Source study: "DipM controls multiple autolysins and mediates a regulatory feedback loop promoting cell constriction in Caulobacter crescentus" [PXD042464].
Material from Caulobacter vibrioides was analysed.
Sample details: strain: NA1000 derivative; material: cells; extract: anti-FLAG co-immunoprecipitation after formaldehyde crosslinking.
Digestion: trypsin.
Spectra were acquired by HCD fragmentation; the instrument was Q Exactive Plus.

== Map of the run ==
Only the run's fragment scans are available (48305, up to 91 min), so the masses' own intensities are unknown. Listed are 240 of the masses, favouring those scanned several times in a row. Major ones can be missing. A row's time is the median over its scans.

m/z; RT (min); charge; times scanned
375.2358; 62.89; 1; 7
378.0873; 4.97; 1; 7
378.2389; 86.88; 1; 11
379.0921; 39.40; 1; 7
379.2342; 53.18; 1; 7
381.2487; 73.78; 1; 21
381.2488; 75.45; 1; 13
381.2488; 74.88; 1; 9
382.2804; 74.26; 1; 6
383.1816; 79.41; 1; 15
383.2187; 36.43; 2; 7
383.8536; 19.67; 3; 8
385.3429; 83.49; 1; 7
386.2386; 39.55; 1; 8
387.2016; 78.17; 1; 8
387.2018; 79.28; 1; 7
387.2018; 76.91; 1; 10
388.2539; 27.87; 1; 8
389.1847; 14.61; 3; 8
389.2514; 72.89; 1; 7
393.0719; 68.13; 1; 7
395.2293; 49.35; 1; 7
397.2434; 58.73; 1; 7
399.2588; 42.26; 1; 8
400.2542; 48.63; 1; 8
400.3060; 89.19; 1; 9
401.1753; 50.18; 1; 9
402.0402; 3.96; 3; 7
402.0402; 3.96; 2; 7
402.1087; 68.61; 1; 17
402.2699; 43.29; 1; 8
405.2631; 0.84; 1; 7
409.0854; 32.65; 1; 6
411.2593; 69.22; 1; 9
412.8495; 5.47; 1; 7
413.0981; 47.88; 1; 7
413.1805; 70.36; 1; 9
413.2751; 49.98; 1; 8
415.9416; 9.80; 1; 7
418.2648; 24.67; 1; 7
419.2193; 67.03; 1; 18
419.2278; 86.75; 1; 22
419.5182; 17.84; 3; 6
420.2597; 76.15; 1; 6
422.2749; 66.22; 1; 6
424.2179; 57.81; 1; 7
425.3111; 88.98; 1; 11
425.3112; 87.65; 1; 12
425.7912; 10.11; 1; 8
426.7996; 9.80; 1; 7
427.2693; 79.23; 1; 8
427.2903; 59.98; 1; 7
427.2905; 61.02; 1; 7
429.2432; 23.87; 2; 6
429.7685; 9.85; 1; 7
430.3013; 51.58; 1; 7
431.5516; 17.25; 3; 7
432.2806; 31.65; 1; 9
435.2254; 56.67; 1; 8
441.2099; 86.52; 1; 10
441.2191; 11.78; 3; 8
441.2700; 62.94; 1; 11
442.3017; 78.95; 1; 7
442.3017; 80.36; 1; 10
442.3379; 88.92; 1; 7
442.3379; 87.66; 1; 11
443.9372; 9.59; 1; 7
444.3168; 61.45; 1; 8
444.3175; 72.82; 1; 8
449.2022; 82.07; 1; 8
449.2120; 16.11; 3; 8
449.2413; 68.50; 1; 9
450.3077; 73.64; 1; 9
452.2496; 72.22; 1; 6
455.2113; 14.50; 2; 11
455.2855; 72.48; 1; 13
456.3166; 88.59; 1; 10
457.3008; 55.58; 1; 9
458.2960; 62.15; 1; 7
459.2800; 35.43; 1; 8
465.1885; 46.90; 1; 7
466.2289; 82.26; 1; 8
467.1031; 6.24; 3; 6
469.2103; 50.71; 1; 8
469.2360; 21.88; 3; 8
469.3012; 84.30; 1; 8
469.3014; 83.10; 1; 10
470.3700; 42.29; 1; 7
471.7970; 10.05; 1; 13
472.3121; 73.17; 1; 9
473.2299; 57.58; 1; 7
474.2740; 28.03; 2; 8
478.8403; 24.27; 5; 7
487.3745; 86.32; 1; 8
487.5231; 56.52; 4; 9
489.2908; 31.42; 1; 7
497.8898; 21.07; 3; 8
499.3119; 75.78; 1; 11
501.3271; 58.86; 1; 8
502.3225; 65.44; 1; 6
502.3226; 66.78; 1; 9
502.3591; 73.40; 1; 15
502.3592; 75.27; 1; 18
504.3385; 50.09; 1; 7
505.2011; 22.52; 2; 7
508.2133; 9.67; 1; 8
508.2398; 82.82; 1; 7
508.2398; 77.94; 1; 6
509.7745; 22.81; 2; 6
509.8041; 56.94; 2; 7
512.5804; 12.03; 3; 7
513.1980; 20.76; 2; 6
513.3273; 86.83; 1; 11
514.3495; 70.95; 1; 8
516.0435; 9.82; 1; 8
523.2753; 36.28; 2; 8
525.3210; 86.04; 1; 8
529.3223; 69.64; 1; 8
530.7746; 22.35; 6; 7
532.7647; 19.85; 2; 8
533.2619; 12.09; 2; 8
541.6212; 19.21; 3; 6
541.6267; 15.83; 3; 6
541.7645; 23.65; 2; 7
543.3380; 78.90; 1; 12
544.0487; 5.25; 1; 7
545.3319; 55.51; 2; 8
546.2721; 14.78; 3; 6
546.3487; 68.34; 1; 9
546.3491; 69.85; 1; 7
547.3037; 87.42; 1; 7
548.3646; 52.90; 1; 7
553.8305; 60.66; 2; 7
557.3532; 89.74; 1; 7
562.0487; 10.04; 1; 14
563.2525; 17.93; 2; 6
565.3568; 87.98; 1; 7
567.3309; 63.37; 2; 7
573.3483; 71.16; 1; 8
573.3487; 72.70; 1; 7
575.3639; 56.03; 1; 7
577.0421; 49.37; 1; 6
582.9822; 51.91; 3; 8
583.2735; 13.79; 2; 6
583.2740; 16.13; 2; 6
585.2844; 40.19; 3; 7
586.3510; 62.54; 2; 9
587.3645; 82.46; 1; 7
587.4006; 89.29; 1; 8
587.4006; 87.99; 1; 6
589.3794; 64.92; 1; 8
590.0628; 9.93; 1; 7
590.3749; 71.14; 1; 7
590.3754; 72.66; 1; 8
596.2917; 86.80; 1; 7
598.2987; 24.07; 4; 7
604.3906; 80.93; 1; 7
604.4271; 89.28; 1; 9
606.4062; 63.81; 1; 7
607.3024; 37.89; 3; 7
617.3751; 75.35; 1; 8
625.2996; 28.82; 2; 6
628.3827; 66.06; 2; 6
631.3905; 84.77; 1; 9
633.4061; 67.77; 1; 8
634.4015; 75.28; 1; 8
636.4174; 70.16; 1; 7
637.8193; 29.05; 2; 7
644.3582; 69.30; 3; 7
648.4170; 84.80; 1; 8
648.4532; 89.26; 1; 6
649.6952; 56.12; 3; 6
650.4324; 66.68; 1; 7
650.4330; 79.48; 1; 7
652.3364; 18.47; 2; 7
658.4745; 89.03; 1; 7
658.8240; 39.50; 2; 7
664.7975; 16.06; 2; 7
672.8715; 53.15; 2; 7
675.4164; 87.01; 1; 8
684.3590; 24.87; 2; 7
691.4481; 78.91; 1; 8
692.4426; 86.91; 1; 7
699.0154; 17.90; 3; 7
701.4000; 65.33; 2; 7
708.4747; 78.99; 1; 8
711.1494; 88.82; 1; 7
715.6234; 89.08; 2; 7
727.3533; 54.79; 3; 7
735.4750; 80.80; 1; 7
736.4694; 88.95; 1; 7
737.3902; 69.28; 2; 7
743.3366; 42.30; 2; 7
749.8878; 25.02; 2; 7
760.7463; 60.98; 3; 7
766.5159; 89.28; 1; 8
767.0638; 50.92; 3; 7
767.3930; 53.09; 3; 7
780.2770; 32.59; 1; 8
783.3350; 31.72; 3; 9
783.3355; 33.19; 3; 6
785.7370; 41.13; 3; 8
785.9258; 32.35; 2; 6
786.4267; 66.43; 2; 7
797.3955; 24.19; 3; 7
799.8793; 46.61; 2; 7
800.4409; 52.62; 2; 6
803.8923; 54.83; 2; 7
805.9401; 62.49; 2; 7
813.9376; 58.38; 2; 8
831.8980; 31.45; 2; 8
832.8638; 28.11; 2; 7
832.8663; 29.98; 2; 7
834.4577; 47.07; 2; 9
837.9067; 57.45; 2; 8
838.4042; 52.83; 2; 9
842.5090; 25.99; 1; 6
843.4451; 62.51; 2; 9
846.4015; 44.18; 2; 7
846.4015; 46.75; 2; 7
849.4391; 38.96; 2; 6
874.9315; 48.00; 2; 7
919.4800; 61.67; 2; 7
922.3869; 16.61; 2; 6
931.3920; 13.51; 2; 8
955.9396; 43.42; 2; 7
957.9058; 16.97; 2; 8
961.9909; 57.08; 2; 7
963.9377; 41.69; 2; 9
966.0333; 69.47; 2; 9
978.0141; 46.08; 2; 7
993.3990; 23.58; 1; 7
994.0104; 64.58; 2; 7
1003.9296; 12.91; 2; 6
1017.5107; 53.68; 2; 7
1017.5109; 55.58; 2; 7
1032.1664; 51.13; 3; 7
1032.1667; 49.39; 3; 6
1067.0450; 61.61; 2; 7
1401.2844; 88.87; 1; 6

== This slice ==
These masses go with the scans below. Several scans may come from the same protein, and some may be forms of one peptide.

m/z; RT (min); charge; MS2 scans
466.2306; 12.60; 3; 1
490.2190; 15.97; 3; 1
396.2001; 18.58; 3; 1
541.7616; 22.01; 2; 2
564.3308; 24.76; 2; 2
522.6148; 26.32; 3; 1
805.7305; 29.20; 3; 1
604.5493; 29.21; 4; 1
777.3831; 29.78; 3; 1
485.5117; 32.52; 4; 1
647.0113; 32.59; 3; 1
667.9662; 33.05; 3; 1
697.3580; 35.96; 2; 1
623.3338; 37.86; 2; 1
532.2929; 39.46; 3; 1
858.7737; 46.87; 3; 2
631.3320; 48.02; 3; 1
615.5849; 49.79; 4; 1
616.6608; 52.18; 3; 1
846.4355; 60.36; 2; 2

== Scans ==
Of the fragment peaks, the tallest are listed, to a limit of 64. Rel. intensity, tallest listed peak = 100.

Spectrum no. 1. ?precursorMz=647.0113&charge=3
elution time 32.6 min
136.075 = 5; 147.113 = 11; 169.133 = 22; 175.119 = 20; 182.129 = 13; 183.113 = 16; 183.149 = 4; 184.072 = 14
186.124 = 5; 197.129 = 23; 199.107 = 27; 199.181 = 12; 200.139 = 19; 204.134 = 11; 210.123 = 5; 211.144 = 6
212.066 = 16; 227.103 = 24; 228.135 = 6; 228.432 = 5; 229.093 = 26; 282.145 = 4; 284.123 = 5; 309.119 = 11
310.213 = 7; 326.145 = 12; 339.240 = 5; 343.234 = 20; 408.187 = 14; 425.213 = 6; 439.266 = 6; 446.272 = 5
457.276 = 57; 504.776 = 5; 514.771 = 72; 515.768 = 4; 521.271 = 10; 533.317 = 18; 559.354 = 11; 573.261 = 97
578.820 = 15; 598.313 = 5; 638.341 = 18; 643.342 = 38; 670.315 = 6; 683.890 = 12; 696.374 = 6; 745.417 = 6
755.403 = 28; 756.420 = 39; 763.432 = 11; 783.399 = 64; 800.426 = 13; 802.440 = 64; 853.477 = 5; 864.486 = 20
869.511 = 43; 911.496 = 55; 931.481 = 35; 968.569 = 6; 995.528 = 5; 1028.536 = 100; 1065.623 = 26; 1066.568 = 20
Possible sequences:
- SDRVDPLKPEGGELASLR - 99%
Protein: ACT domain protein (CCNA_01092, A0A0H3C6G6)
Interpreted peaks: y1+ 175.119, int(PL-CO) 183.149, int(PE-CO) 199.107, int(PL) 211.144, int(PE) 227.103, int(PEG) 284.123, int(PLK) 339.240, y4+ 446.272, b9++ 504.776, y10++ 514.771, y5+ 559.354, b5+ 573.261, y11++ 578.820, b6+ 670.315, y13++ 683.890, y7+ 745.417, a7+ 755.403, b7+ 783.399, y8+ 802.440, b8+ 911.496, y9+ 931.481, y10+ 1028.536

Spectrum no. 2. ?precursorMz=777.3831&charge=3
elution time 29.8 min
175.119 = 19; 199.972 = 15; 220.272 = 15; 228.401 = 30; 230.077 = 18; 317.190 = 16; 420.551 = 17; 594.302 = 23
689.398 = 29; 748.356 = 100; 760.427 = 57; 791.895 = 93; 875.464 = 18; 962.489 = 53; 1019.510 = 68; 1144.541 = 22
Possible sequences:
- DGGIKYNPPSGGPAGSDATSAIAAR - 90%
Protein: Phosphoglucomutase (CCNA_00083, A0A0H3C2P3)
Interpreted peaks: y1+ 175.119, b3+ 230.077, y3+ 317.190, y13++ 594.302, y7+ 689.398, b7+ 748.356, y8+ 760.427, y18++ 791.895, y9+ 875.464, y10+ 962.489, y11+ 1019.510

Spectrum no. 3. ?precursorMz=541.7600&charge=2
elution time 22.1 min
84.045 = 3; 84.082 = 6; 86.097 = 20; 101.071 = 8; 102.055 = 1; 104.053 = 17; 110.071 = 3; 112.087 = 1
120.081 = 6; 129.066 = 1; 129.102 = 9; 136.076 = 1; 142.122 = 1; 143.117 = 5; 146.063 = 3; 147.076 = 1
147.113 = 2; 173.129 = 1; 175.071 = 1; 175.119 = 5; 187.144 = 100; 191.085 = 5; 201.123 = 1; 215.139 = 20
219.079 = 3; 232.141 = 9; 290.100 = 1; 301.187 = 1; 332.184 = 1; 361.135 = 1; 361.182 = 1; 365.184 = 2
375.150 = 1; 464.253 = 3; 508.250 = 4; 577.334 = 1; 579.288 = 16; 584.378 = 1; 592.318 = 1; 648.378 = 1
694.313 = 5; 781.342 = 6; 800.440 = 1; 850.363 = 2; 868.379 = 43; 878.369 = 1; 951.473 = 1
Possible sequences:
- TLSSDAFEGR - 99%
Protein: M28-family zinc peptidase (CCNA_03205, A0A0H3CE84)
Interpreted peaks: Imm-E-H2O 84.045, Imm-L/I 86.097, Imm-E 102.055, Imm-R-NH3 112.087, Imm-F 120.081, int(SS-CO) 147.076, int(LS-CO) 173.129, int(SS) 175.071, y1+ 175.119, a2+ 187.144, int(LS) 201.123, b2+ 215.139, y2+ 232.141, int(SSD) 290.100, int(SSDA) 361.135, y3+ 361.182, y4+ 508.250, y5+ 579.288, y6+ 694.313, y7+ 781.342, y8-H2O+ 850.363, y8+ 868.379
Further peaks fit a co-eluting peptide: MSDTALVM(ox)AK [z=2] - y1+ 147.113, b2+ 219.079, y3+ 365.184, y4+ 464.253, y5+ 577.334, y6+ 648.378

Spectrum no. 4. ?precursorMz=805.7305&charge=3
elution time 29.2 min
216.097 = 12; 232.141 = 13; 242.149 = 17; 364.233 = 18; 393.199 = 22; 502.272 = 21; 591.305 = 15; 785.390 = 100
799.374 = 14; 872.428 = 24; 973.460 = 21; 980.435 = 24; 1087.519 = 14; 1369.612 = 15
Possible sequences:
- LLHGDMDKATVFNTSPADQAQR - 90%
Protein: 1-(5-phosphoribosyl)-5-[(5-phosphoribosylamino)methylideneamino] imidazole-4-carboxamide isomerase (hisA, Q9A230)
Interpreted peaks: int(NT) 216.097, b3+ 364.233, y7++ 393.199, y4+ 502.272, b11++ 591.305, y7+ 785.390, y8+ 872.428, y9+ 973.460, y10+ 1087.519

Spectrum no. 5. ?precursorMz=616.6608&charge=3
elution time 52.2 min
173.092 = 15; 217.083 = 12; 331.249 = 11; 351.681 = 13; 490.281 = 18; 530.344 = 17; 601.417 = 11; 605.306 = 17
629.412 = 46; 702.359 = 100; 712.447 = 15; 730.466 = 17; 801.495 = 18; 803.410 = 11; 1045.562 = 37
Possible sequences:
- RLFLVTAEDTPDALMR - 99%
Protein: ACT domain protein (CCNA_01092, A0A0H3C6G6)
Interpreted peaks: int(TA) 173.092, int(DT) 217.083, y6++ 351.681, y4+ 490.281, b4+ 530.344, a5+ 601.417, y5+ 605.306, b5+ 629.412, y6+ 702.359, b6-H2O+ 712.447, b6+ 730.466, b7+ 801.495, y7+ 803.410, b9+ 1045.562

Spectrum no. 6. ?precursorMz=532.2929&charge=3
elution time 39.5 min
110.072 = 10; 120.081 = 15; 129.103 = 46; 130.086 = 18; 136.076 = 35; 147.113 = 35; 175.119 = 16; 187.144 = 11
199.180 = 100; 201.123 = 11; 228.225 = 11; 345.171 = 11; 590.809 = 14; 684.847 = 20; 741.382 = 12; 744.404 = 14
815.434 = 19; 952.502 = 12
Possible sequences:
- LLSTIDHATGPWGVK - 99%
Protein: Protein QmcA (CCNA_03485, A0A0H3CDE5)
Interpreted peaks: Imm-H 110.072, y1-H2O+ 129.103, y1-NH3+ 130.086, y1+ 147.113, a2+ 199.180, int(LS) 201.123, y11++ 590.809, y13++ 684.847, y14++ 741.382, y7+ 744.404, y8+ 815.434, b9+ 952.502

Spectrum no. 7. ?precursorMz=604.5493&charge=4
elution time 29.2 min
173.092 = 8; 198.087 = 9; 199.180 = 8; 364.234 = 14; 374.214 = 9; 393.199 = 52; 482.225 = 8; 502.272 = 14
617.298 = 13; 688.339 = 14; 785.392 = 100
Same neutral mass as scan 4, in a different charge state and at about the same time. The peaks in common include scan 4's b3+, y4+, y7+ and y7++.
Possible sequences:
- LLHGDMDKATVFNTSPADQAQR - 90%
Protein: 1-(5-phosphoribosyl)-5-[(5-phosphoribosylamino)methylideneamino] imidazole-4-carboxamide isomerase (hisA, Q9A230)
Interpreted peaks: int(AT) 173.092, a2+ 199.180, b3+ 364.234, y3+ 374.214, y7++ 393.199, y4+ 502.272, y5+ 617.298, y6+ 688.339, y7+ 785.392

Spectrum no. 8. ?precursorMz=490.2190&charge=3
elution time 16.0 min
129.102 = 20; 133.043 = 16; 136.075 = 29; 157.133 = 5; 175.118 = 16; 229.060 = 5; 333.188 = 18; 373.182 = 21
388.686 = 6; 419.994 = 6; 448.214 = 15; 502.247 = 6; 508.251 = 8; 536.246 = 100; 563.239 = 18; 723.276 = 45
Possible sequences:
- RSEYPIC(cam)DDASR - 99%
Protein: TIGR02301 family protein (CCNA_03486, A0A0H3CF25)
Interpreted peaks: Imm-C(cam) 133.043, Imm-Y 136.075, y1+ 175.118, y3+ 333.188, b3+ 373.182, y4+ 448.214, a4+ 508.251, b4+ 536.246, y5+ 563.239, y6+ 723.276

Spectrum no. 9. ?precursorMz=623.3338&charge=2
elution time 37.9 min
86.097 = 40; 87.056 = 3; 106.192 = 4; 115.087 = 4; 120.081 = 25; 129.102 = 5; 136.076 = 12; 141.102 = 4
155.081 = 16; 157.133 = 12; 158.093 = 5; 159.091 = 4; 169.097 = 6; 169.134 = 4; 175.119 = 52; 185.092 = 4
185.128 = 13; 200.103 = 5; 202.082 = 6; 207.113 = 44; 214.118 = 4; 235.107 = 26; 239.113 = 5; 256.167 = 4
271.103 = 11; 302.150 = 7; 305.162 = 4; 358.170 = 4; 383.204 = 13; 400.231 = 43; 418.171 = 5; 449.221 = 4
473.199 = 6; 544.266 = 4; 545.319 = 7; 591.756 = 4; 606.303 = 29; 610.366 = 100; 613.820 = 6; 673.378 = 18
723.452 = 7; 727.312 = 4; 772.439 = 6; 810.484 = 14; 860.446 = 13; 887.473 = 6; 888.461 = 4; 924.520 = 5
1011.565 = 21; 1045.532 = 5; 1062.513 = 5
Possible sequences:
- SFSNSLPIPQR - 99%
Protein: Chaperone protein dnaK (CCNA_01543, A0A0H3C6X4)
Interpreted peaks: Imm-L/I 86.097, Imm-N 87.056, Imm-F 120.081, y1-NH3+ 158.093, y1+ 175.119, int(SN) 202.082, a2+ 207.113, b2+ 235.107, y3-NH3+ 383.204, y3+ 400.231, b4-H2O+ 418.171, y5+ 610.366, y6+ 723.452, y7+ 810.484, y8+ 924.520, y9+ 1011.565

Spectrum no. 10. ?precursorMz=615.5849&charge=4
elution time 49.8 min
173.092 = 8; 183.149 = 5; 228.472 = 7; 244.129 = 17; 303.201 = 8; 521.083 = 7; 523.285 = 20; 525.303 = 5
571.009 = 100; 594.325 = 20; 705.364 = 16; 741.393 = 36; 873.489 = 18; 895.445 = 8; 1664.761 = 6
Possible sequences:
- AAMTHVNAVSIKDAPIVFAGYGVK - 90%
Protein: M28-family zinc peptidase (CCNA_03205, A0A0H3CE84)
Interpreted peaks: y3+ 303.201, y5+ 523.285, y6+ 594.325, b14++ 705.364, y7+ 741.393, b9+ 895.445

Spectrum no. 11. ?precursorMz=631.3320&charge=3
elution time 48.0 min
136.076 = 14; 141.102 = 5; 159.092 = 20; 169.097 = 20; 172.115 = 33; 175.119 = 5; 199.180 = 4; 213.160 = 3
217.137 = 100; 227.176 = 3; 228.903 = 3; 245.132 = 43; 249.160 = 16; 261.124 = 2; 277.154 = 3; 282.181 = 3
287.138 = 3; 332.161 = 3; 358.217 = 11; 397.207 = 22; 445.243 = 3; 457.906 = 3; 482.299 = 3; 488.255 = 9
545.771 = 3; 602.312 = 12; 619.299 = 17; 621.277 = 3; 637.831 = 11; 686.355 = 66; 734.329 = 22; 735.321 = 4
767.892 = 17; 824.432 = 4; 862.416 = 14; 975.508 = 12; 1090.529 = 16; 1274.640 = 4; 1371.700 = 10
Possible sequences:
- MILYPAIDLKDGQC(cam)VR - 99%
Protein: 1-(5-phosphoribosyl)-5-[(5-phosphoribosylamino)methylideneamino] imidazole-4-carboxamide isomerase (hisA, Q9A230)
Interpreted peaks: Imm-Y 136.076, int(PA-CO) 141.102, int(PA) 169.097, y1+ 175.119, int(IL-CO) 199.180, a2+ 217.137, int(IL) 227.176, b2+ 245.132, int(LY-CO) 249.160, int(YP) 261.124, int(LY) 277.154, int(PAI) 282.181, int(YPA) 332.161, b3+ 358.217, int(PAID) 397.207, int(LYPA) 445.243, y8++ 488.255, y9++ 545.771, y10++ 602.312, y5+ 619.299, y11++ 637.831, y12++ 686.355, y6+ 734.329, y13++ 767.892, y14++ 824.432, y7+ 862.416, y8+ 975.508, y9+ 1090.529, y11+ 1274.640, y12+ 1371.700

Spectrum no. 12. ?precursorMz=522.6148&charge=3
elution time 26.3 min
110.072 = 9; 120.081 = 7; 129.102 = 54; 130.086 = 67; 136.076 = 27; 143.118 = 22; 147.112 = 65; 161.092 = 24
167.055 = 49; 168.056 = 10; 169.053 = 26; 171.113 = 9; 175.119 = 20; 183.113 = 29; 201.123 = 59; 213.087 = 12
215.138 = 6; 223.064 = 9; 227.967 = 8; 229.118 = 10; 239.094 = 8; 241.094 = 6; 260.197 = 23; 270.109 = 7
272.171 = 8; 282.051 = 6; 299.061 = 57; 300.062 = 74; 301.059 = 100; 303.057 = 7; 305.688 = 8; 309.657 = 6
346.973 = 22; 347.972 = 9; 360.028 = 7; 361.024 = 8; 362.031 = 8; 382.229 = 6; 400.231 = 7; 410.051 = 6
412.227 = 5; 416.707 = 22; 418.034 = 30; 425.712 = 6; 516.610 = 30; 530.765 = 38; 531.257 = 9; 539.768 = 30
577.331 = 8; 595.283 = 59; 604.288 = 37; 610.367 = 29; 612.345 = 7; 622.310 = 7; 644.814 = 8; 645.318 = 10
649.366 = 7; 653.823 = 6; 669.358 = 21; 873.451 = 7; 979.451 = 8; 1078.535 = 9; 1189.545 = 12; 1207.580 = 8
Possible sequences:
- EVNHRVDIDEVIK - 99%
Protein: Histidinol-phosphate aminotransferase 1 (hisC1, Q9A671)
Interpreted peaks: Imm-H 110.072, y1-H2O+ 129.102, y1-NH3+ 130.086, y1+ 147.112, a2+ 201.123, b2+ 229.118, y2+ 260.197, b5-H2O++ 309.657, b7-H2O++ 416.707, b7++ 425.712, prec-H2O+++ 516.610, b9-H2O++ 530.765, b9-NH3++ 531.257, b9++ 539.768, b10-H2O++ 595.283, b10++ 604.288, y10++ 612.345, b11-H2O++ 644.814, b11-NH3++ 645.318, b11++ 653.823, y11++ 669.358, b9+ 1078.535, b10-H2O+ 1189.545, b10+ 1207.580

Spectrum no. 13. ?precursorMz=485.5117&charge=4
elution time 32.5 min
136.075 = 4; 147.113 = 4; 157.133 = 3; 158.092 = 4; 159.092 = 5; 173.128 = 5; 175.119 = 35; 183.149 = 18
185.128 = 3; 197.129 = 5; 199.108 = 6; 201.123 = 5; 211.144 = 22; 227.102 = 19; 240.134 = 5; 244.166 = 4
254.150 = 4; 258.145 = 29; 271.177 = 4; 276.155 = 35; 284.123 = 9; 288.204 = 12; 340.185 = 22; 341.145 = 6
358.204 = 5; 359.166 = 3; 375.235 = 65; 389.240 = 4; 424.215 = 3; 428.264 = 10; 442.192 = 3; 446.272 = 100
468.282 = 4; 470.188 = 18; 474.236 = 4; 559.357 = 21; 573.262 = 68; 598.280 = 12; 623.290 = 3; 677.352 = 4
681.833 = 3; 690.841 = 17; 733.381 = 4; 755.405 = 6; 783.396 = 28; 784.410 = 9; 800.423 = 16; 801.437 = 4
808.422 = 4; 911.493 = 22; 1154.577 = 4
The same neutral mass as scan 1, in a different charge state and at about the same time. Shared peaks include scan 1's b5+, b7+, b8+, y1+, y4+ and y5+.
Possible sequences:
- SDRVDPLKPEGGELASLR - 99%
Protein: ACT domain protein (CCNA_01092, A0A0H3C6G6)
Interpreted peaks: int(LA-CO) 157.133, y1-NH3+ 158.092, int(SL-CO) 173.128, y1+ 175.119, int(PL-CO) 183.149, int(LA) 185.128, int(PE-CO) 199.108, int(SL) 201.123, int(PL) 211.144, int(PE) 227.102, y2-NH3+ 271.177, int(PEG) 284.123, y2+ 288.204, int(PEGG) 341.145, y3-NH3+ 358.204, b3+ 359.166, y3+ 375.235, y4-H2O+ 428.264, y4+ 446.272, int(LKPE) 468.282, int(PEGGE) 470.188, y5+ 559.357, b5+ 573.262, b13-H2O++ 681.833, b13++ 690.841, a7+ 755.405, b7+ 783.396, b8+ 911.493

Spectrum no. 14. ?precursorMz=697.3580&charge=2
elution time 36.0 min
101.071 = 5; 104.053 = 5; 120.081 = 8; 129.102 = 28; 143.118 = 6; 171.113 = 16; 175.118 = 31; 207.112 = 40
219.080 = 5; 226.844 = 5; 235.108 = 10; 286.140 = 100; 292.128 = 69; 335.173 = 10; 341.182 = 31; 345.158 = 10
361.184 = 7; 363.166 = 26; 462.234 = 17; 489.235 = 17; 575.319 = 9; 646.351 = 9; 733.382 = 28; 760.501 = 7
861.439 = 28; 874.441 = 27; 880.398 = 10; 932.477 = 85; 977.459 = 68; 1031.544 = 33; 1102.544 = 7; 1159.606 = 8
Possible sequences:
- SFGAVAQSALTADR - 99%
Protein: 7-cyano-7-deazaguanine synthase (queC, B8H3X3)
Interpreted peaks: Imm-Q 101.071, Imm-F 120.081, int(AV-CO) 143.118, int(AV) 171.113, y1+ 175.118, a2+ 207.112, b2+ 235.108, b3+ 292.128, a4+ 335.173, b4-H2O+ 345.158, y3+ 361.184, b4+ 363.166, b5+ 462.234, y5+ 575.319, y6+ 646.351, y7+ 733.382, y8+ 861.439, b10+ 932.477, y10+ 1031.544, y12+ 1159.606

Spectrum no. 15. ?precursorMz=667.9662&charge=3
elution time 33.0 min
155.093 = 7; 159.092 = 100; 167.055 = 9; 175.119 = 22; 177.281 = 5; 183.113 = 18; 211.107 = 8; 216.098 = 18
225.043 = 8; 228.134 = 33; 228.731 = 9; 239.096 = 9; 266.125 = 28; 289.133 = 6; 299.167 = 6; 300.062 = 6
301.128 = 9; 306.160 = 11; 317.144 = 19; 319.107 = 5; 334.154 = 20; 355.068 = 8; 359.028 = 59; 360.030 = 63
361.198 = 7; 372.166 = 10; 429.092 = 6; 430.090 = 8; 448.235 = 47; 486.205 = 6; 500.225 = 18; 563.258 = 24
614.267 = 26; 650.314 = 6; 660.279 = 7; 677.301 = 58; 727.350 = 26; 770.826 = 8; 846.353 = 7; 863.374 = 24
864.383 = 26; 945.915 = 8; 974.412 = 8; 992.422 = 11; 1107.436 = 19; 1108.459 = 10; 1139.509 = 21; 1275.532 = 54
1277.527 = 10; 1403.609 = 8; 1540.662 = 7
Possible sequences:
- INAYHQPADEWNDSWR - 99%
Protein: M28-family zinc peptidase (CCNA_03205, A0A0H3CE84)
Interpreted peaks: Imm-W 159.092, y1+ 175.119, b2-NH3+ 211.107, b2+ 228.134, int(HQ) 266.125, b3+ 299.167, int(YH) 301.128, y2+ 361.198, int(AYH) 372.166, y3+ 448.235, int(NAYH) 486.205, int(AYHQ) 500.225, y4+ 563.258, y5-NH3+ 660.279, y5+ 677.301, b6+ 727.350, y12++ 770.826, y6-NH3+ 846.353, y6+ 863.374, y6+ isotope 864.383, y7-H2O+ 974.412, y7+ 992.422, y8+ 1107.436, b10+ 1139.509, y10+ 1275.532, y11+ 1403.609, y12+ 1540.662

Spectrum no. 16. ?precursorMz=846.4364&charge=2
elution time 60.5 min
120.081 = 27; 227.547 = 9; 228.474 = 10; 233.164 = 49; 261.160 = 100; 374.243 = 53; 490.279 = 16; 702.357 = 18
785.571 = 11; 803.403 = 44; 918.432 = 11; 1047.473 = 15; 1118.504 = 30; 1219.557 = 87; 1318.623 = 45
Relative to scan 5, the neutral mass is about 156.10 Da lighter. Shared peaks include that scan's y4+, y6+ and y7+. Shifted by that mass: scan 5's b4+ to 374.243 (b3+ here).
Possible sequences:
- LFLVTAEDTPDALMR - 99%
Protein: ACT domain protein (CCNA_01092, A0A0H3C6G6)
Interpreted peaks: Imm-F 120.081, a2+ 233.164, b2+ 261.160, b3+ 374.243, y4+ 490.279, y6+ 702.357, y7+ 803.403, y8+ 918.432, y9+ 1047.473, y10+ 1118.504, y11+ 1219.557, y12+ 1318.623

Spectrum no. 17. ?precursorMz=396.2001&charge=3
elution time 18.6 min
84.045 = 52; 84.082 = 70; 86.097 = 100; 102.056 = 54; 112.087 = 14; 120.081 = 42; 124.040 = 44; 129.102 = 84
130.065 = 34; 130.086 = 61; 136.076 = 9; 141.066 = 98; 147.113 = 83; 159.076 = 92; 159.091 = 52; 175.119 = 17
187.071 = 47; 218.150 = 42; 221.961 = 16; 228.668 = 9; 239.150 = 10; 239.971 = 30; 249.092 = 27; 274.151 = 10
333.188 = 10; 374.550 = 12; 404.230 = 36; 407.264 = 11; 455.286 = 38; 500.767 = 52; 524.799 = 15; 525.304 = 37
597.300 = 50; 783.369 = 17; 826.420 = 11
Possible sequences:
- GEVREPDWAK - 90%
Protein: TsaA-like domain-containing protein (CCNA_00119, A0A0H3C592)
Interpreted peaks: Imm-E-H2O 84.045, Imm-K-NH3 84.082, Imm-E 102.056, Imm-R-NH3 112.087, y1-H2O+ 129.102, y1-NH3+ 130.086, y1+ 147.113, a2+ 159.076, Imm-W 159.091, b2+ 187.071, y2+ 218.150, y3+ 404.230, y8++ 500.767, b7+ 783.369

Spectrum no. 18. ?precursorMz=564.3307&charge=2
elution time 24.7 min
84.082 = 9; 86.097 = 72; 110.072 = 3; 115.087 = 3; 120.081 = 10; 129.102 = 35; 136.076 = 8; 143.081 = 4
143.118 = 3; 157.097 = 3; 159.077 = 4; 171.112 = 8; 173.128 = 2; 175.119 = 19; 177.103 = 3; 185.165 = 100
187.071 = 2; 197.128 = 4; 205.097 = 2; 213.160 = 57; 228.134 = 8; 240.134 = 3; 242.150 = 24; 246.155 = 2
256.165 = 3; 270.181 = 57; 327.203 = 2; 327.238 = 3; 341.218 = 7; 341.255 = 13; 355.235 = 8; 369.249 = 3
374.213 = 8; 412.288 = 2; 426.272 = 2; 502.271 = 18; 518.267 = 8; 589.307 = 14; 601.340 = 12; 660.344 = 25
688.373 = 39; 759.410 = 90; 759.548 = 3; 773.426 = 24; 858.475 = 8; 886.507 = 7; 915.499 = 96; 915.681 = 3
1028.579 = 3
Possible sequences:
- VLGVASVQQAR - 99%
Protein: ACT domain protein (CCNA_01092, A0A0H3C6G6)
Interpreted peaks: Imm-L/I 86.097, int(GV-CO) 129.102, int(LG-CO) 143.118, int(GV) 157.097, int(AS) 159.077, int(LG) 171.112, y1+ 175.119, a2+ 185.165, b2+ 213.160, int(VQ) 228.134, y2+ 246.155, b3+ 270.181, int(LGVA) 341.218, a4+ 341.255, b4+ 369.249, y3+ 374.213, y4+ 502.271, y5+ 601.340, y6+ 688.373, y7+ 759.410, y8+ 858.475, y9+ 915.499, y10+ 1028.579
Further peaks fit a co-eluting peptide: AAVILAAGQGTR [z=2] - b2+ 143.081, b3+ 242.150, b4+ 355.235, y5+ 518.267, y6+ 589.307, y7+ 660.344, y8+ 773.426, y9+ 886.507

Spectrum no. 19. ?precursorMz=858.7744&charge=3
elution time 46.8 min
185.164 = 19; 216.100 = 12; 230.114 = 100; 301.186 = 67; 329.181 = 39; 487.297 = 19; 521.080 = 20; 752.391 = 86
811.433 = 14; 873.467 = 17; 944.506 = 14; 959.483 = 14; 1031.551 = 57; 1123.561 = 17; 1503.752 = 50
Possible sequences:
- TAGVINTDALDPTGPAKDFTISGNAK - 60%
- something unlisted - 40%
Protein: M28-family zinc peptidase (CCNA_03205, A0A0H3CE84), if the peptide is right
Interpreted peaks: b3+ 230.114, a4+ 301.186, b4+ 329.181, y15++ 752.391, y19++ 959.483, y22++ 1123.561, y15+ 1503.752

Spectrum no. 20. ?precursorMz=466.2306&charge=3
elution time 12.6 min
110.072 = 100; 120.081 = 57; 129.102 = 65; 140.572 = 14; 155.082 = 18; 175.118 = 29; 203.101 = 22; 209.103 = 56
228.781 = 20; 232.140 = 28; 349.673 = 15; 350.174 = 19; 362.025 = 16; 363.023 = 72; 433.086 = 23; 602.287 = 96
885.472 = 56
Possible sequences:
- FKHMGPPPGTDGR - 90%
Protein: Single domain receiver protein CleA (cleA, A0A0H3C5X2)
Interpreted peaks: Imm-H 110.072, Imm-F 120.081, int(GP) 155.082, y1+ 175.118, y2+ 232.140, b6++ 349.673, y7++ 350.174, y6+ 602.287

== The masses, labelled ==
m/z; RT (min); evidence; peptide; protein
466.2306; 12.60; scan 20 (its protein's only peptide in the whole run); FKHMGPPPGTDGR; cleA (rests on one peptide)
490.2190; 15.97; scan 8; RSEYPIC(cam)DDASR; TIGR02301 family protein (A0A0H3CF25)
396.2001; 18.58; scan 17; GEVREPDWAK; TsaA-like domain-containing protein (A0A0H3C592)
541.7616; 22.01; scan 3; TLSSDAFEGR; M28-family zinc peptidase (A0A0H3CE84)
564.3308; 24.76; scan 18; VLGVASVQQAR; ACT domain protein (A0A0H3C6G6)
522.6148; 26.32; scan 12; EVNHRVDIDEVIK; hisC1
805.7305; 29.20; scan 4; LLHGDMDKATVFNTSPADQAQR; hisA
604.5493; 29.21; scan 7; LLHGDMDKATVFNTSPADQAQR; hisA
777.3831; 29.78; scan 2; DGGIKYNPPSGGPAGSDATSAIAAR; Phosphoglucomutase (A0A0H3C2P3)
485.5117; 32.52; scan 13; SDRVDPLKPEGGELASLR; ACT domain protein (A0A0H3C6G6)
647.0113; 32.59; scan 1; SDRVDPLKPEGGELASLR; ACT domain protein (A0A0H3C6G6)
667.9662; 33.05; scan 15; INAYHQPADEWNDSWR; M28-family zinc peptidase (A0A0H3CE84)
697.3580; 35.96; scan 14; SFGAVAQSALTADR; queC
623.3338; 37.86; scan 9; SFSNSLPIPQR; Chaperone protein dnaK (A0A0H3C6X4)
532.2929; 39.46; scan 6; LLSTIDHATGPWGVK; Protein QmcA (A0A0H3CDE5)
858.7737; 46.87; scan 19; TAGVINTDALDPTGPAKDFTISGNAK (uncertain); M28-family zinc peptidase (A0A0H3CE84), if the peptide is right
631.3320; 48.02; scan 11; MILYPAIDLKDGQC(cam)VR; hisA
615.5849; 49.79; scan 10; AAMTHVNAVSIKDAPIVFAGYGVK; M28-family zinc peptidase (A0A0H3CE84)
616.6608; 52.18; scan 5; RLFLVTAEDTPDALMR; ACT domain protein (A0A0H3C6G6)
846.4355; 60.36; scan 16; LFLVTAEDTPDALMR; ACT domain protein (A0A0H3C6G6)

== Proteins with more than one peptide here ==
- Scans 1, 5, 13, 16 and 18: 4 peptides of ACT domain protein (CCNA_01092, A0A0H3C6G6). These scans cover residues 6-23 and 25-51 of its 100 residues.
- Scans 3, 10 and 15: 3 peptides of M28-family zinc peptidase (CCNA_03205, A0A0H3CE84). These scans cover residues 36-45, 119-142 and 490-505 of its 550 residues. Scan 19 may belong here too.
- Scans 4, 7 and 11: 2 peptides of 1-(5-phosphoribosyl)-5-[(5-phosphoribosylamino)methylideneamino] imidazole-4-carboxamide isomerase (hisA, Q9A230). These scans cover residues 1-38 of its 241 residues.